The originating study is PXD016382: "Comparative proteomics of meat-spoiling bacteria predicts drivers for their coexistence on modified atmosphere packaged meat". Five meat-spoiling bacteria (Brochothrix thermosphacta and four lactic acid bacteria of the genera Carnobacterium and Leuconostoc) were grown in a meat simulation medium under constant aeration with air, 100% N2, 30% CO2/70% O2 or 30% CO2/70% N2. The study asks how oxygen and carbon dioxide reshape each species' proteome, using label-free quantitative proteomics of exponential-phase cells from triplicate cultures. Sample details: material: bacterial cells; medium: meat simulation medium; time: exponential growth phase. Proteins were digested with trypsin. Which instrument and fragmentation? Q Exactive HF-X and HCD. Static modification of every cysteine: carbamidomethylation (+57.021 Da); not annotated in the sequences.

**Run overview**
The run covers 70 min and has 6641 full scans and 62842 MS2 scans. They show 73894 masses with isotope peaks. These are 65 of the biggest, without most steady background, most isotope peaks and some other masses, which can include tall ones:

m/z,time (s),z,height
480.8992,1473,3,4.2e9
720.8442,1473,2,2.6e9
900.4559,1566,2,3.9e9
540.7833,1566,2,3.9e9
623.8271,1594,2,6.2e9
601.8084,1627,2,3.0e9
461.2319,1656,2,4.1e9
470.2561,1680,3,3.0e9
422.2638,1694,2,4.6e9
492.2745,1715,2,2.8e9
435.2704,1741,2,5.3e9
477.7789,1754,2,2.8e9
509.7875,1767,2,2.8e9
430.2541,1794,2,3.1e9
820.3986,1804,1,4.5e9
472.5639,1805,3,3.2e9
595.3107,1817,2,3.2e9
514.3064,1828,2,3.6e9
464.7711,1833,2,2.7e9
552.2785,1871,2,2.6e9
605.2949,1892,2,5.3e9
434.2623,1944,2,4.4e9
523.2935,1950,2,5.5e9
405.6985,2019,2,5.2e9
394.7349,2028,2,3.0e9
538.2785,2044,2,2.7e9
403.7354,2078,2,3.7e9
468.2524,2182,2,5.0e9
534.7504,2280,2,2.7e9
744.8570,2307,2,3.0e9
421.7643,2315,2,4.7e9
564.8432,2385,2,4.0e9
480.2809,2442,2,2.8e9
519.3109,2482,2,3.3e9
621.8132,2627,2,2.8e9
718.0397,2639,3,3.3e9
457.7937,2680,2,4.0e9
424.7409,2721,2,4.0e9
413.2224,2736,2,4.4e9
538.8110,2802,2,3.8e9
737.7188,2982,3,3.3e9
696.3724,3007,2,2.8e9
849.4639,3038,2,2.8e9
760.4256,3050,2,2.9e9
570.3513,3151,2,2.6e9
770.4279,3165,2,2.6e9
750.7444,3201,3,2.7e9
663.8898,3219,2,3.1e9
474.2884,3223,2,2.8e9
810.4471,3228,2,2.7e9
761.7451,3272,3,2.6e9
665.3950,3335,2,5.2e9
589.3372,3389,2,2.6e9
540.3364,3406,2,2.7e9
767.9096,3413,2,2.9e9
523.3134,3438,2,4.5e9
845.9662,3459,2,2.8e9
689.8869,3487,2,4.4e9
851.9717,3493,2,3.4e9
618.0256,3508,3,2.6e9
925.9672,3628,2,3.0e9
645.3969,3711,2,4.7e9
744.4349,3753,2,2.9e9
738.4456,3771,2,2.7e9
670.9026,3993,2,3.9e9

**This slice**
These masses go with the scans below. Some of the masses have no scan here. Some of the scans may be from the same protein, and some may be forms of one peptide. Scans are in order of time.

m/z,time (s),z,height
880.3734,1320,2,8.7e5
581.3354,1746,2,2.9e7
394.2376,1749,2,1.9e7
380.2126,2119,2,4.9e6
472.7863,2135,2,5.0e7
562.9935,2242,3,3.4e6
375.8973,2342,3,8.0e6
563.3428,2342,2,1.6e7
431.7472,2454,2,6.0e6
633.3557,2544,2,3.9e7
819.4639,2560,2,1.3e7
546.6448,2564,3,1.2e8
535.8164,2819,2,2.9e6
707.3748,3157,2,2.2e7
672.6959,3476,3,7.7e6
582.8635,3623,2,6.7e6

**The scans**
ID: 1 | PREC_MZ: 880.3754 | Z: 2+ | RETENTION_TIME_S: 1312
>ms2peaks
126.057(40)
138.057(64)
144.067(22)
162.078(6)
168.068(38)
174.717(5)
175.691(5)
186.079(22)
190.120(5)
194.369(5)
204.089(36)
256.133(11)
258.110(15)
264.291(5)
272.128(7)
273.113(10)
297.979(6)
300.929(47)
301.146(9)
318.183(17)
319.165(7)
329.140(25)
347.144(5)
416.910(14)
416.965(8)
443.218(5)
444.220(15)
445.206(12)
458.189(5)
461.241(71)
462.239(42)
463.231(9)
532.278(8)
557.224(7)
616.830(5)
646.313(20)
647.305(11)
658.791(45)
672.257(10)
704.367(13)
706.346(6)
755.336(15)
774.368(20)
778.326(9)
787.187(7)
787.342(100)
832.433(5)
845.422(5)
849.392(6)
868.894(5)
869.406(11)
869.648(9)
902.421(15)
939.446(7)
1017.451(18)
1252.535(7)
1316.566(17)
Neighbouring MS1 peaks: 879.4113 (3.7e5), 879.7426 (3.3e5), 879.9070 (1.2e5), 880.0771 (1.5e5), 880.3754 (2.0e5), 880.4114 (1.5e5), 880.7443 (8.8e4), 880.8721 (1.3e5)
Call: no confident match

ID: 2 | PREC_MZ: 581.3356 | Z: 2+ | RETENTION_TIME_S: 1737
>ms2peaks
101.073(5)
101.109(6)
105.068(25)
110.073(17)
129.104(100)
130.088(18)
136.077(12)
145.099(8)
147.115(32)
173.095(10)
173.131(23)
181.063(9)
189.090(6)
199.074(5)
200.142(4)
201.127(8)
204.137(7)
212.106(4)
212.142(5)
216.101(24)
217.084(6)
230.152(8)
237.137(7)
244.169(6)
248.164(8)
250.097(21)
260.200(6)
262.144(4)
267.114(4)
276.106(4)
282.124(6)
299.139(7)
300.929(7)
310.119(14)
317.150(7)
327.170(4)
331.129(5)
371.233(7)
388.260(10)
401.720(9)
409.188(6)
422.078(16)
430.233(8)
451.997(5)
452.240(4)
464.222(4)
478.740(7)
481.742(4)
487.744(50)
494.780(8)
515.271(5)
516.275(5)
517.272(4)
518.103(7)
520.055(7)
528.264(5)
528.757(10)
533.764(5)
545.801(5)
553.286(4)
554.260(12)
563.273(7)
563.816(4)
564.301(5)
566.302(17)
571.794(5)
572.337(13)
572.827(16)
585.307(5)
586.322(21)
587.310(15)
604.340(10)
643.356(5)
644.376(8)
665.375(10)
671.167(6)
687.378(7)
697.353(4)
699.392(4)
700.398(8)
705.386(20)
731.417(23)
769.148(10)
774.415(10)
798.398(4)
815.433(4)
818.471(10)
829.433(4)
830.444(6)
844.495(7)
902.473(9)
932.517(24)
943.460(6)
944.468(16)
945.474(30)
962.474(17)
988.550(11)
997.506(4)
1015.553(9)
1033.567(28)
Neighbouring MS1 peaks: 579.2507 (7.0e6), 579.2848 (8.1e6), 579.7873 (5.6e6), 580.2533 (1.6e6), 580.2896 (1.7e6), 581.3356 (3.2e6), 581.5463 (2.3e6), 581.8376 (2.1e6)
Call: KTNLTTDQLK (high, 99%)
Labelled peaks:
129.104 y(1)-H2O
147.115 y(1)
1033.567 y(9)
932.517 y(8)
586.322 y(5)-H2O
705.386 y(6)
130.088 y(1)-NH3
572.827 parent-NH3^2
587.310 y(5)-NH3
604.340 y(5)
818.471 y(7)
388.260 y(3)
774.415 b(7)
902.473 b(8)
1015.553 b(9)
430.233 int(TNLT)
230.152 b(2)
687.378 y(6)-H2O
371.233 y(3)-NH3
260.200 y(2)
101.109 a(1)
101.073 imm. Q
212.142 b(2)-H2O
327.170 b(3)-NH3

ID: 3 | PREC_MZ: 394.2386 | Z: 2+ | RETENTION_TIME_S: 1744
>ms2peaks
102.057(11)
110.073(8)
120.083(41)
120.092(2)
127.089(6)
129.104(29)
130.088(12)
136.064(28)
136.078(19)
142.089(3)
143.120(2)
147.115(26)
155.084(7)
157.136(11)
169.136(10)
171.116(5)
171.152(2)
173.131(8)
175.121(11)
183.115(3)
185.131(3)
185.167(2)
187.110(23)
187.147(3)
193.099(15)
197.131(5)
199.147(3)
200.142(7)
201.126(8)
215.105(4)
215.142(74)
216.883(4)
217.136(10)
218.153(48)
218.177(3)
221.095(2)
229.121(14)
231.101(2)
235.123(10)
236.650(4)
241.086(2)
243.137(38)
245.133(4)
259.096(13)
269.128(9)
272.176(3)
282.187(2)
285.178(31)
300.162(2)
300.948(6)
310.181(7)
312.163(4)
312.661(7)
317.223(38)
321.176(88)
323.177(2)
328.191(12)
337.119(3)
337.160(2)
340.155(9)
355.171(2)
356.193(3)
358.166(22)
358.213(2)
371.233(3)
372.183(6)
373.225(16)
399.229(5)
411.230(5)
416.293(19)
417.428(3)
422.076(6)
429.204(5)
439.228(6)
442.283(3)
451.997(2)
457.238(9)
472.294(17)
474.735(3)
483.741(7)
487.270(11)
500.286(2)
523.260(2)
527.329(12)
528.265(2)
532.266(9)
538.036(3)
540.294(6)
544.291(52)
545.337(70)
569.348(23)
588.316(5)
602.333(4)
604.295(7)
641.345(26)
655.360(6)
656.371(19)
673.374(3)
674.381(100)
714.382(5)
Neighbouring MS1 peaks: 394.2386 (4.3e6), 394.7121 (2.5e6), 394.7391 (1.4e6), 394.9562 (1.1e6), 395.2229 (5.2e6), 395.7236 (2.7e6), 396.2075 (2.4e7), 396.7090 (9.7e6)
Call: IEEVVAK (fairly high, 90%)
Labelled peaks:
674.381 y(6)
215.142 a(2)
545.337 y(5)
218.153 y(2)
317.223 y(3)
243.137 b(2)
129.104 y(1)-H2O
147.115 y(1)
358.166 int(EEV)
656.371 y(6)-H2O
416.293 y(4)
527.329 y(5)-H2O
328.191 int(EVV)
130.088 y(1)-NH3
102.057 imm. E
340.155 int(EEV-H2O)
457.238 int(EEVV)
201.126 y(2)-NH3
200.142 y(2)-H2O
310.181 int(EVV-H2O)
372.183 b(3)
399.229 int(EVVA)

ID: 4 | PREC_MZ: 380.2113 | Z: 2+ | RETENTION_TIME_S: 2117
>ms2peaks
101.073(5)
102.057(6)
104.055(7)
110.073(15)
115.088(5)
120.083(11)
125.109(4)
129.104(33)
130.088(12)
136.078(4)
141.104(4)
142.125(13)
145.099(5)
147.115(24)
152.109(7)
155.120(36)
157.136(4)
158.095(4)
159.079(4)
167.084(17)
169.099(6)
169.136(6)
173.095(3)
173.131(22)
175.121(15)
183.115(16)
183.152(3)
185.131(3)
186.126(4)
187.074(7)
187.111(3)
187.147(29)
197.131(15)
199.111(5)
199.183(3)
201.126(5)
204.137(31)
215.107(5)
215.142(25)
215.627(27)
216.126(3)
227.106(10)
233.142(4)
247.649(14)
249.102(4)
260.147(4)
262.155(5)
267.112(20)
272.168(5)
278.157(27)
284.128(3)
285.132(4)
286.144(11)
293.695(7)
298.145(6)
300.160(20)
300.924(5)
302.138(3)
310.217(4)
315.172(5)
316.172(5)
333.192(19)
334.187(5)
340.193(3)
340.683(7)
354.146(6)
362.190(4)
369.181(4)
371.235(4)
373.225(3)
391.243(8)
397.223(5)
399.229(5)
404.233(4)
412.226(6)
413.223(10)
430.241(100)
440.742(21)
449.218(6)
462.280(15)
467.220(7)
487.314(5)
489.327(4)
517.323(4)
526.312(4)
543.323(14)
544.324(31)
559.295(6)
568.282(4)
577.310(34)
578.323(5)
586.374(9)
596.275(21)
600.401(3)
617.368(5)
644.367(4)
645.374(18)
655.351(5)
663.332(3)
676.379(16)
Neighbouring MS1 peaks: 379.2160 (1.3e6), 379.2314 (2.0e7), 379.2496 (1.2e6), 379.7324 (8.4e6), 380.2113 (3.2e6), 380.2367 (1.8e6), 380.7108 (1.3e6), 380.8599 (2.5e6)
Call: T(-18.01)VDALMK (fairly high, 90%)
Labelled peaks:
155.120 a(2)
577.310 y(5)
129.104 y(1)-H2O
278.157 y(2)
147.115 y(1)
300.160 int(DAL)
676.379 y(6)
183.115 b(2)
462.280 y(4)
130.088 y(1)-NH3
286.144 int(VDA)
391.243 y(3)
104.055 imm. M
559.295 y(5)-H2O
298.145 b(3)
316.172 int(ALM)
399.229 int(VDAL)
369.181 b(4)
260.147 y(2)-H2O

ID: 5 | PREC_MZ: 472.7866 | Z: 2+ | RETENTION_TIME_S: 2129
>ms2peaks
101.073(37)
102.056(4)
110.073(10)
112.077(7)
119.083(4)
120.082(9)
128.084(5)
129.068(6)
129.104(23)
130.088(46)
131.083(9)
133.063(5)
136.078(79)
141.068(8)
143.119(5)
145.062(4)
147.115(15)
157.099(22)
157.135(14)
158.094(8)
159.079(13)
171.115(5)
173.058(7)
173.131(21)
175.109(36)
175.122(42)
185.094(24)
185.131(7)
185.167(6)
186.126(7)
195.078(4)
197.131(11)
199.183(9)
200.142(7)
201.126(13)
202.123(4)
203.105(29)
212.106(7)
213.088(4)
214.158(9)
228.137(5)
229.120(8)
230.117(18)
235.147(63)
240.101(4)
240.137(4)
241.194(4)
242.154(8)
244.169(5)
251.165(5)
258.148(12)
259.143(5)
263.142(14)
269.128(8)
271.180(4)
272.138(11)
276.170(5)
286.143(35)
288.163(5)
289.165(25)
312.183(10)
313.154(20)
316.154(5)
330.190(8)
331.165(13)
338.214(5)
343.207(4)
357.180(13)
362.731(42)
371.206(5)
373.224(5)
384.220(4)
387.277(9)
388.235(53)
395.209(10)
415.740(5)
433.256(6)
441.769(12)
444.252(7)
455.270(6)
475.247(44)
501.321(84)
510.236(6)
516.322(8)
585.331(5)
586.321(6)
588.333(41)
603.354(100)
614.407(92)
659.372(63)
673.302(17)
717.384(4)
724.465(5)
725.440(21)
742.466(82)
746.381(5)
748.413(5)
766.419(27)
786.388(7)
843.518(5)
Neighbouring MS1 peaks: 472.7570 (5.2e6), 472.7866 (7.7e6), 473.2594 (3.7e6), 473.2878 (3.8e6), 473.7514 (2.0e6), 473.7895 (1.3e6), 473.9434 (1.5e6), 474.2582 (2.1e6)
Call: TTQLLVNR (high, 99%)
Labelled peaks:
614.407 y(5)
501.321 y(4)
742.466 y(6)
388.235 y(3)
175.122 y(1)
101.073 imm. Q
175.109 a(2)
203.105 b(2)
289.165 y(2)
185.094 b(2)-H2O
725.440 y(6)-NH3
313.154 b(3)-H2O
331.165 b(3)
272.138 y(2)-NH3
158.094 y(1)-NH3
444.252 b(4)
371.206 y(3)-NH3
251.165 y(4)^2
843.518 y(7)

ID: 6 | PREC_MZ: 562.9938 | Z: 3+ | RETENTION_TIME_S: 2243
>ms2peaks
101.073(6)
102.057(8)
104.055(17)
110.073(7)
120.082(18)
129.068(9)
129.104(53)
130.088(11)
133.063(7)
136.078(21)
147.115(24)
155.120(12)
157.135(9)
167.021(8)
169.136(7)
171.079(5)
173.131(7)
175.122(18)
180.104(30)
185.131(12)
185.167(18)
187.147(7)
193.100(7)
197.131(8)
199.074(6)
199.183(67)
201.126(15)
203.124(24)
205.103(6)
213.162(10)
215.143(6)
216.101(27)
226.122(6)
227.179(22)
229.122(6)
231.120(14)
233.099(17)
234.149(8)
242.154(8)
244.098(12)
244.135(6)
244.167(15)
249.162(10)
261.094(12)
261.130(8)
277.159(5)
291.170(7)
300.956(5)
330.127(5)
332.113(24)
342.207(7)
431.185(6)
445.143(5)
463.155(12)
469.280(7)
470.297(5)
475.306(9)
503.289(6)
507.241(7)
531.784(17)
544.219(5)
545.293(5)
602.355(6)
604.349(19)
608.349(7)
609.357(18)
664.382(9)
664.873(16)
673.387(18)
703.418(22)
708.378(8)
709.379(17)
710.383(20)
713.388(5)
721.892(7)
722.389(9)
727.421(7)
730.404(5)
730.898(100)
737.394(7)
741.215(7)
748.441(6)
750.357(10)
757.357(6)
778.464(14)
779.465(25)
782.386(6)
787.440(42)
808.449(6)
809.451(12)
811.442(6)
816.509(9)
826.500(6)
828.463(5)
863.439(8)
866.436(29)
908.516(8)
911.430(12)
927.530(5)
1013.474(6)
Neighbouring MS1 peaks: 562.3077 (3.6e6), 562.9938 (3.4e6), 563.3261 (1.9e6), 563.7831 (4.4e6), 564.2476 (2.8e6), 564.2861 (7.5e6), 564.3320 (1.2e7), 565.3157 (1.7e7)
Call: ILDQSADKIVETAKR (high, 99%)
Labelled peaks:
730.898 y(13)^2
199.183 a(2)
787.440 y(14)^2
227.179 b(2)
703.418 y(6)
604.349 y(5)
175.122 y(1)
673.387 y(12)^2
609.357 y(11)^2
664.873 y(12)-NH3^2
816.509 y(7)
722.389 y(13)-NH3^2
475.306 y(4)
664.382 y(12)-H2O^2
102.057 imm. E
721.892 y(13)-H2O^2
342.207 b(3)
101.073 imm. Q

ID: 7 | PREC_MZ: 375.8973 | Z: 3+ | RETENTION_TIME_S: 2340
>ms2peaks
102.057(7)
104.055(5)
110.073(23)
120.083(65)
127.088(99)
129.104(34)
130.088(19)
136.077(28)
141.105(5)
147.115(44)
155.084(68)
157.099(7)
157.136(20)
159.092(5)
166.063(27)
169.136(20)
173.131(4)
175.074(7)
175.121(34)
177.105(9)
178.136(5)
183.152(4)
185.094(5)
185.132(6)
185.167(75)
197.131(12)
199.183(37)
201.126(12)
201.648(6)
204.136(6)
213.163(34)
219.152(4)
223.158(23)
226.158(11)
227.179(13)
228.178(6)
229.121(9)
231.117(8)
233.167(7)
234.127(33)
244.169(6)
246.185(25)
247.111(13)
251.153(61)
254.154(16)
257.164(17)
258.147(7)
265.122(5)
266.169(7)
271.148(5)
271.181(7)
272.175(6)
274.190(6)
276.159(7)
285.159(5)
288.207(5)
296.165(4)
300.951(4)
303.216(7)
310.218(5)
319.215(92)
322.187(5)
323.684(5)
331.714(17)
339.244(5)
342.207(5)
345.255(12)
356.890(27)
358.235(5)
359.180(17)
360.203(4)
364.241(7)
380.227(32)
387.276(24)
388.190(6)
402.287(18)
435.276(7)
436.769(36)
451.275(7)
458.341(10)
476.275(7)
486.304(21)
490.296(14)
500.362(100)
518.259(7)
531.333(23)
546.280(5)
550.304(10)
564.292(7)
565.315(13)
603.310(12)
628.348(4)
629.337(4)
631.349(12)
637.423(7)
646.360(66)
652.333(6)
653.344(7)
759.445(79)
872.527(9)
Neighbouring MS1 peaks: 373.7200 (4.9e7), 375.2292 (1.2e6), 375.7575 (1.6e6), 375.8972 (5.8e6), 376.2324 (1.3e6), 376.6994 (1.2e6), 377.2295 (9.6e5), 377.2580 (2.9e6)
Call: GPVILDEVRK (high, 99%)
Labelled peaks:
127.088 a(2)
759.445 y(6)
155.084 b(2)
646.360 y(5)
147.115 y(1)
436.769 y(7)^2
129.104 y(1)-H2O
380.227 y(6)^2
356.890 y(9)^3
531.333 y(4)
486.304 y(8)^2
130.088 y(1)-NH3
402.287 y(3)
257.164 y(4)-H2O^2
254.154 b(3)
226.158 a(3)
872.527 y(7)
266.169 y(4)^2
102.057 imm. E
303.216 y(2)
201.648 y(3)^2
323.684 y(5)^2
310.218 int(PVI)
342.207 int(ILD)
628.348 y(5)-H2O
629.337 y(5)-NH3

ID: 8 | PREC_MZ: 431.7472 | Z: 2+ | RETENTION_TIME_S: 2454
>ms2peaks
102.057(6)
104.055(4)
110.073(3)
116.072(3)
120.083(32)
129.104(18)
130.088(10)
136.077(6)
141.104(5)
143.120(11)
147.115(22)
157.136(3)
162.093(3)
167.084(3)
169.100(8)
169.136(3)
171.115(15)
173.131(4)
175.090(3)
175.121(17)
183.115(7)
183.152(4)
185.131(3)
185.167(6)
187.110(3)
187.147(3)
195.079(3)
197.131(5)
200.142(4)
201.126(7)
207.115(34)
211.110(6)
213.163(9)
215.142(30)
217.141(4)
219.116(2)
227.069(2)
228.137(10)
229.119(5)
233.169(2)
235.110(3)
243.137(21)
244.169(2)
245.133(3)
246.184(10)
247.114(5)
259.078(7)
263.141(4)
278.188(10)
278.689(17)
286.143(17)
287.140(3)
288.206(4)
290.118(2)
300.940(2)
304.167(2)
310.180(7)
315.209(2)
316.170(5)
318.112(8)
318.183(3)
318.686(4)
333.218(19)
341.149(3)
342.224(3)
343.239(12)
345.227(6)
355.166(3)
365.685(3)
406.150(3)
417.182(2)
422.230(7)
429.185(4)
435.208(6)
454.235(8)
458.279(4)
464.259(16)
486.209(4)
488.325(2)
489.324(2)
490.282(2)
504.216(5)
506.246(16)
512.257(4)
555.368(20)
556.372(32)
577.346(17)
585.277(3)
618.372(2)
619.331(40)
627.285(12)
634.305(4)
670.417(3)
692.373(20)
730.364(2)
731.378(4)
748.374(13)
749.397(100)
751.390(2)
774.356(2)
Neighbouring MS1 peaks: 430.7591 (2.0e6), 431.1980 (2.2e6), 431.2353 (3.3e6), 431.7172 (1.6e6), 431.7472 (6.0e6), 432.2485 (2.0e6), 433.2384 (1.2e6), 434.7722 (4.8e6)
Call: IGDIMSVK (fairly high, 90%)
Labelled peaks:
749.397 y(7)
147.115 y(1)
692.373 y(6)
333.218 y(3)
129.104 y(1)-H2O
577.346 y(5)
286.143 b(3)
464.259 y(4)
171.115 b(2)
143.120 a(2)
130.088 y(1)-NH3
246.184 y(2)
731.378 y(7)-H2O
104.055 imm. M
512.257 b(5)-H2O
315.209 y(3)-H2O
Probable second peptide in the scan: LEIAMER, 2+, precursor 431.23. Ions: y(1) 175.121, b(2) 243.137, y(2) 304.167, y(3) 435.208, y(4) 506.246, y(5) 619.331, y(6) 748.374

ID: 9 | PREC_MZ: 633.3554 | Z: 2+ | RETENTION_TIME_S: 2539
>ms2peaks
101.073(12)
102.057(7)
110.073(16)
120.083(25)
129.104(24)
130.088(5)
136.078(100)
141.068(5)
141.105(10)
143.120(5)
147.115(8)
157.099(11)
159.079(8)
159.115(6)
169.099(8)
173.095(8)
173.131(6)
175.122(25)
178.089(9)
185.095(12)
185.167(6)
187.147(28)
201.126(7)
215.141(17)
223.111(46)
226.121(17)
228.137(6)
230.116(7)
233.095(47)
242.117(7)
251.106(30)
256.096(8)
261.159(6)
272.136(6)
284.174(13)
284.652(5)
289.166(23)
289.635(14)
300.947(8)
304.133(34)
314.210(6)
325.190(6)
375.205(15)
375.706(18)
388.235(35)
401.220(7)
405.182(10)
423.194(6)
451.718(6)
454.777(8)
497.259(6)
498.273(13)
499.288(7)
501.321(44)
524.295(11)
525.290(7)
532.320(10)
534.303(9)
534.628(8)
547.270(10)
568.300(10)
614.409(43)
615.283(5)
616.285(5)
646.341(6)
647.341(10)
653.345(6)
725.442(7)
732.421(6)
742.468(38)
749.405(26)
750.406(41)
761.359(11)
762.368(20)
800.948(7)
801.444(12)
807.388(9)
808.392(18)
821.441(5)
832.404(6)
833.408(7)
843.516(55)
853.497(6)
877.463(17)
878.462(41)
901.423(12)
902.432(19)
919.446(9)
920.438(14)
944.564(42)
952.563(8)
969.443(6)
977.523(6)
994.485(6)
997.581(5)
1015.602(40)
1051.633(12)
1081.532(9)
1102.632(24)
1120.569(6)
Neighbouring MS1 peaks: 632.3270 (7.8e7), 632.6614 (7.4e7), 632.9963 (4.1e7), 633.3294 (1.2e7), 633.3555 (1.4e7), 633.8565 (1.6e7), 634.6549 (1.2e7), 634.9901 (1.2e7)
Against scan 5, the neutral mass is about 321.14 Da heavier. The peaks in common include scan 5's y(1), y(2), y(3), y(4), y(5), y(6) and y(7).
Call: YSATTQLLVNR (high, 99%)
Labelled peaks:
136.078 imm. Y
843.516 y(7)
233.095 b(2)-H2O
223.111 a(2)
501.321 y(4)
614.409 y(5)
944.564 y(8)
1015.602 y(9)
742.468 y(6)
388.235 y(3)
304.133 b(3)-H2O
251.106 b(2)
175.122 y(1)
1102.632 y(10)
289.166 y(2)
101.073 imm. Q
405.182 b(4)-H2O
173.095 int(AT)
159.079 int(SA)
725.442 y(6)-NH3
230.116 int(TQ)
423.194 b(4)
272.136 y(2)-NH3
141.068 int(SA-H2O)

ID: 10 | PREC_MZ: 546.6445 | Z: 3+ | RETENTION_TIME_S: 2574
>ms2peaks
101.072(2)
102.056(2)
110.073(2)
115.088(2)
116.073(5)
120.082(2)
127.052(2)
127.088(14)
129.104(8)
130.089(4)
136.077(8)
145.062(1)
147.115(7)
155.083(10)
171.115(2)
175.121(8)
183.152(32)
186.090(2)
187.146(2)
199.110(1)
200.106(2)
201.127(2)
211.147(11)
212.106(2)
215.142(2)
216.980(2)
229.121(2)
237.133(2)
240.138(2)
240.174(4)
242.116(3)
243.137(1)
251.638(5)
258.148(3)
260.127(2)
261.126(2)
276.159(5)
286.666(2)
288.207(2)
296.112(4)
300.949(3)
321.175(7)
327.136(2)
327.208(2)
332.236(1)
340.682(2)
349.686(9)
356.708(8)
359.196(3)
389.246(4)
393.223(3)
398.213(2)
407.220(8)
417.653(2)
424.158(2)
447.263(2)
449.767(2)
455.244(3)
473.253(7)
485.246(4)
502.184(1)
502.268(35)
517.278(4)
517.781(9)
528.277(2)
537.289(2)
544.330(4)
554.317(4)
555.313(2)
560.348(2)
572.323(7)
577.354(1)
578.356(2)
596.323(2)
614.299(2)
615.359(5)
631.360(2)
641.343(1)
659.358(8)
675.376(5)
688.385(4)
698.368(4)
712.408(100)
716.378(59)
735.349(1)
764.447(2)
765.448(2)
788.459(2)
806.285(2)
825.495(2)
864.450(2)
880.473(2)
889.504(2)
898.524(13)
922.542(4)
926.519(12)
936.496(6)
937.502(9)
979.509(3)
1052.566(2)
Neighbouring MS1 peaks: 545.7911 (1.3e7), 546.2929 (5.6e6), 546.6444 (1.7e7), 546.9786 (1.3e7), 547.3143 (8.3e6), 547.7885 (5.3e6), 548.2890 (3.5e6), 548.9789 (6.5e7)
Call: RTGASVSGPIPLPTER (high, 99%)
Labelled peaks:
712.408 y(6)
716.378 b(8)
502.268 y(4)
183.152 int(PI-CO)
127.088 int(GP-CO)
898.524 a(10)
926.519 b(10)
211.147 int(PI)
155.083 int(GP)
349.686 b(8)-H2O^2
407.220 b(9)^2
356.708 y(6)^2
175.121 y(1)
659.358 b(7)
321.175 b(7)-H2O^2
473.253 b(5)
572.323 b(6)
251.638 y(4)^2
615.359 y(5)
485.246 y(4)-NH3
554.317 b(6)-H2O
688.385 a(8)
922.542 y(8)
698.368 b(8)-H2O
544.330 a(6)
242.116 int(SGP)
455.244 b(5)-H2O
258.148 int(ASV)
825.495 y(7)
398.213 b(9)-H2O^2
240.138 int(ASV-H2O)
286.666 b(6)^2
171.115 int(PT-CO)
631.360 a(7)
237.133 b(5)^2
127.052 int(SG-H2O)
102.056 imm. E
641.343 b(7)-H2O
199.110 int(PT)
145.062 int(SG)

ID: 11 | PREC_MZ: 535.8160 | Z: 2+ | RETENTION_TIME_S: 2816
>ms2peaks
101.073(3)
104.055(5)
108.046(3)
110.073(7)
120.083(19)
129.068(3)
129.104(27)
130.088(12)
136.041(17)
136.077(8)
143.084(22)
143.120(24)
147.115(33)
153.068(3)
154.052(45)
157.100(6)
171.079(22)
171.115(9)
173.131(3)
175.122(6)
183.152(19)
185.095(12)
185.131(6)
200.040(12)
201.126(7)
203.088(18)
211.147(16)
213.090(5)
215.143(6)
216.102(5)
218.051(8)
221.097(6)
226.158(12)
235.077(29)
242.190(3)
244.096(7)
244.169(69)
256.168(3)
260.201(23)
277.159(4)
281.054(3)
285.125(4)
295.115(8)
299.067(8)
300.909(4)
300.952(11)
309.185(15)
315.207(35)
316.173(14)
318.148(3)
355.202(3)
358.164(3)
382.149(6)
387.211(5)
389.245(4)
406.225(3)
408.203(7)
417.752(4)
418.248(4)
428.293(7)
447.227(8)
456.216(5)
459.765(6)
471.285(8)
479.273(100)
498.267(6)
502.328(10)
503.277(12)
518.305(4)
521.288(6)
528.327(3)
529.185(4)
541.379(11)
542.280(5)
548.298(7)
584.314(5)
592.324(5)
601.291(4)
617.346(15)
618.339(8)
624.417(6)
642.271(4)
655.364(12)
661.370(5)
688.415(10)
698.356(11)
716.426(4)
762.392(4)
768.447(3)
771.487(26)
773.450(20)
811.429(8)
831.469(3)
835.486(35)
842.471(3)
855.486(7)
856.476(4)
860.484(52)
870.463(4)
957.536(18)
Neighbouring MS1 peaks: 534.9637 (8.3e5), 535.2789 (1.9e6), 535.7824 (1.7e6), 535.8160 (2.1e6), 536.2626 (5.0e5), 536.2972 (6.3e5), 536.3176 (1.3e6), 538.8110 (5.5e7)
Call: LPSGVDIEIK (high, 99%)
Labelled peaks:
479.273 y(9)^2
860.484 y(8)
147.115 y(1)
129.104 y(1)-H2O
260.201 y(2)
773.450 y(7)
183.152 a(2)
957.536 y(9)
211.147 b(2)
309.185 y(5)^2
130.088 y(1)-NH3
502.328 y(4)
811.429 b(8)
456.216 int(PSGVD)
716.426 y(6)
389.245 y(3)
842.471 y(8)-H2O
358.164 int(DIE)
355.202 b(4)
242.190 y(2)-H2O

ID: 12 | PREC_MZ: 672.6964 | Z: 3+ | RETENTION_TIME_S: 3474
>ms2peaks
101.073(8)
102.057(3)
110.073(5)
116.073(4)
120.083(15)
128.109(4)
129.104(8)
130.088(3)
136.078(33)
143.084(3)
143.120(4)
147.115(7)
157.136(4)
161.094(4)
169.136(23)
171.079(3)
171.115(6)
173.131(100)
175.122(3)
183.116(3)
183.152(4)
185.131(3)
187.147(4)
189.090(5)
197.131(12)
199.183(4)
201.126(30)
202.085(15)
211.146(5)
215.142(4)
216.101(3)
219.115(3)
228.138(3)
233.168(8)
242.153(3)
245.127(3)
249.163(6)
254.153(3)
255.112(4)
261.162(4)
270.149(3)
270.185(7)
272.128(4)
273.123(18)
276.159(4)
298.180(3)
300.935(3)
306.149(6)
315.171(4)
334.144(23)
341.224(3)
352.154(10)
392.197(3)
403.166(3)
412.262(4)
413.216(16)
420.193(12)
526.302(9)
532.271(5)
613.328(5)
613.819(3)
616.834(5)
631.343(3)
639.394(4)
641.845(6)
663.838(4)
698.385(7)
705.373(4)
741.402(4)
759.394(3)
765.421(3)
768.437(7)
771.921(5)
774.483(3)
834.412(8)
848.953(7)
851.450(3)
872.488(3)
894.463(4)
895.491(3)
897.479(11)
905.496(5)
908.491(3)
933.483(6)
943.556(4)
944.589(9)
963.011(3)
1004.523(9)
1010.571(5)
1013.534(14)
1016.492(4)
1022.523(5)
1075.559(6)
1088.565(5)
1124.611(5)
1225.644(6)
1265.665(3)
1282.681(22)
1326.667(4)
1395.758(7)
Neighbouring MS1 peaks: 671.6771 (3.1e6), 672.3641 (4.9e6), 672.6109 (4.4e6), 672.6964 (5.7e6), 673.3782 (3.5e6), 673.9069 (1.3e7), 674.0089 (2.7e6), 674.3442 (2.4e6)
Call: TVNSAFIGTNLEEILHEK with an M+1 precursor (high, 99%)
Labelled peaks:
173.131 a(2)
201.126 b(2)
1282.681 y(11)
273.123 int(NSA)
413.216 y(3)
120.083 imm. F
420.193 int(NSAF)
897.479 y(7)
526.302 y(4)
129.104 y(1)-H2O
768.437 y(6)
698.385 y(12)^2
1395.758 y(12)
147.115 y(1)
1225.644 y(10)
641.845 y(11)^2
306.149 int(SAF)
1124.611 y(9)
613.328 y(10)^2
771.921 y(13)^2
1010.571 y(8)
110.073 imm. H
255.112 int(NSA-H2O)
315.171 b(3)
276.159 y(2)
639.394 y(5)
1265.665 y(11)-NH3
102.057 imm. E
183.116 b(2)-H2O
130.088 y(1)-NH3

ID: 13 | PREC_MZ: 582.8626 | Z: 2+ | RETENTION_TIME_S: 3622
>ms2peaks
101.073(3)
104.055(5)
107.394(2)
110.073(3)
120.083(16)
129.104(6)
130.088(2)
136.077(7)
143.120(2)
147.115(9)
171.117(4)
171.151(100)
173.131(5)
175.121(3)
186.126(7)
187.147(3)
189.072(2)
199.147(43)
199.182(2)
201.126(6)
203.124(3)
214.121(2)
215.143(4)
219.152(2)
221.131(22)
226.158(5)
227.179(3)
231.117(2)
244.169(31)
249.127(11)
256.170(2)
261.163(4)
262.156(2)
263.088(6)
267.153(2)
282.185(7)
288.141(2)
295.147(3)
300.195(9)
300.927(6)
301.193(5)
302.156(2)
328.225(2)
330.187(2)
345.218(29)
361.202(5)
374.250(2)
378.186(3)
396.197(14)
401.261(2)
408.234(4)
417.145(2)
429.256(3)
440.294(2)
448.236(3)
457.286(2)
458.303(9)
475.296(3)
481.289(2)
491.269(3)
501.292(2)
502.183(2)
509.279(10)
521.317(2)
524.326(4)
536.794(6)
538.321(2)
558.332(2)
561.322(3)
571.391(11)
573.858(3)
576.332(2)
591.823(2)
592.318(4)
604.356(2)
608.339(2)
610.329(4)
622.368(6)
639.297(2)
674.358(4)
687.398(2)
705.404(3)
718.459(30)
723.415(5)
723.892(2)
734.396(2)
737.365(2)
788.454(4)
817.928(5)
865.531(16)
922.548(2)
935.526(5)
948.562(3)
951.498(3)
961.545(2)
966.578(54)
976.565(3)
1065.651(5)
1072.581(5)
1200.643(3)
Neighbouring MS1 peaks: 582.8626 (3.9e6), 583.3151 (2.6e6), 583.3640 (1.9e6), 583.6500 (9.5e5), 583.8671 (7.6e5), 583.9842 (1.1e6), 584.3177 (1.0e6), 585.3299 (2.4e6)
Call: VVTFFLITPK (high, 99%)
Labelled peaks:
171.151 a(2)
966.578 y(8)
199.147 b(2)
244.169 y(2)
718.459 y(6)
345.218 y(3)
221.131 int(TF-CO)
865.531 y(7)
120.083 imm. F
396.197 int(TFF)
571.391 y(5)
249.127 int(TF)
509.279 int(TFFL)
300.195 b(3)
458.303 y(4)
147.115 y(1)
282.185 b(3)-H2O
201.126 int(VT)
129.104 y(1)-H2O
173.131 int(VT-CO)
1065.651 y(9)
226.158 y(2)-H2O
215.143 int(IT)
408.234 int(FFL)
261.163 int(FL)
524.326 y(9)-H2O^2
295.147 int(FF)
187.147 int(IT-CO)
227.179 int(LI)
948.562 y(8)-H2O
429.256 b(4)-H2O
475.296 int(FLIT)
573.858 parent-H2O^2
378.186 int(TFF-H2O)
199.182 int(LI-CO)
231.117 int(TF-H2O)
374.250 int(FLI)
130.088 y(1)-NH3
440.294 y(4)-H2O
521.317 int(FFLI)
328.225 int(LIT)
267.153 int(FF-CO)

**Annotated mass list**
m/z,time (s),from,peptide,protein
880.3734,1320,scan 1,unlabelled,-
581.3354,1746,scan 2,KTNLTTDQLK,Capsular polysaccharide biosynthesis protein CpsC (A0AAW9K8N9)
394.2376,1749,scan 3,IEEVVAK,-
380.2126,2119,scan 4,T(-18.01)VDALMK,rpsJ
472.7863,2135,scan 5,TTQLLVNR,Capsular polysaccharide biosynthesis protein CpsC (A0AAW9K8N9)
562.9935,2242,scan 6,ILDQSADKIVETAKR,rpsJ
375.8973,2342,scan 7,GPVILDEVRK,Capsular polysaccharide biosynthesis protein CpsC (A0AAW9K8N9)
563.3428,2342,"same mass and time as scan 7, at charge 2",GPVILDEVRK,Capsular polysaccharide biosynthesis protein CpsC (A0AAW9K8N9)
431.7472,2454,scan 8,IGDIMSVK,Capsular polysaccharide biosynthesis protein CpsC (A0AAW9K8N9)
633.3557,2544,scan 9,YSATTQLLVNR,Capsular polysaccharide biosynthesis protein CpsC (A0AAW9K8N9)
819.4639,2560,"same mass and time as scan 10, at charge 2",RTGASVSGPIPLPTER,rpsJ
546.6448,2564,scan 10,RTGASVSGPIPLPTER,rpsJ
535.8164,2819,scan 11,LPSGVDIEIK,rpsJ
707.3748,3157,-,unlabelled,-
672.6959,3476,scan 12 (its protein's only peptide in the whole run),TVNSAFIGTNLEEILHEK with an M+1 precursor,Cysteine hydrolase family protein (A0AAW9JQV2) (rests on one peptide)
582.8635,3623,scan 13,VVTFFLITPK,Capsular polysaccharide biosynthesis protein CpsC (A0AAW9K8N9)

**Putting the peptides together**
- Scans 2, 5, 7, 8, 9 and 13: 6 peptides of Capsular polysaccharide biosynthesis protein CpsC (RAK27_08230, A0AAW9K8N9). These scans cover residues 34-54, 84-93, 96-105 and 146-153 of its 245 residues.
- Scans 4, 6, 10 and 11: 4 peptides of Small ribosomal subunit protein uS10 (rpsJ, A0AAW9K159). These scans cover residues 17-46, 83-89 and 92-101 of its 102 residues.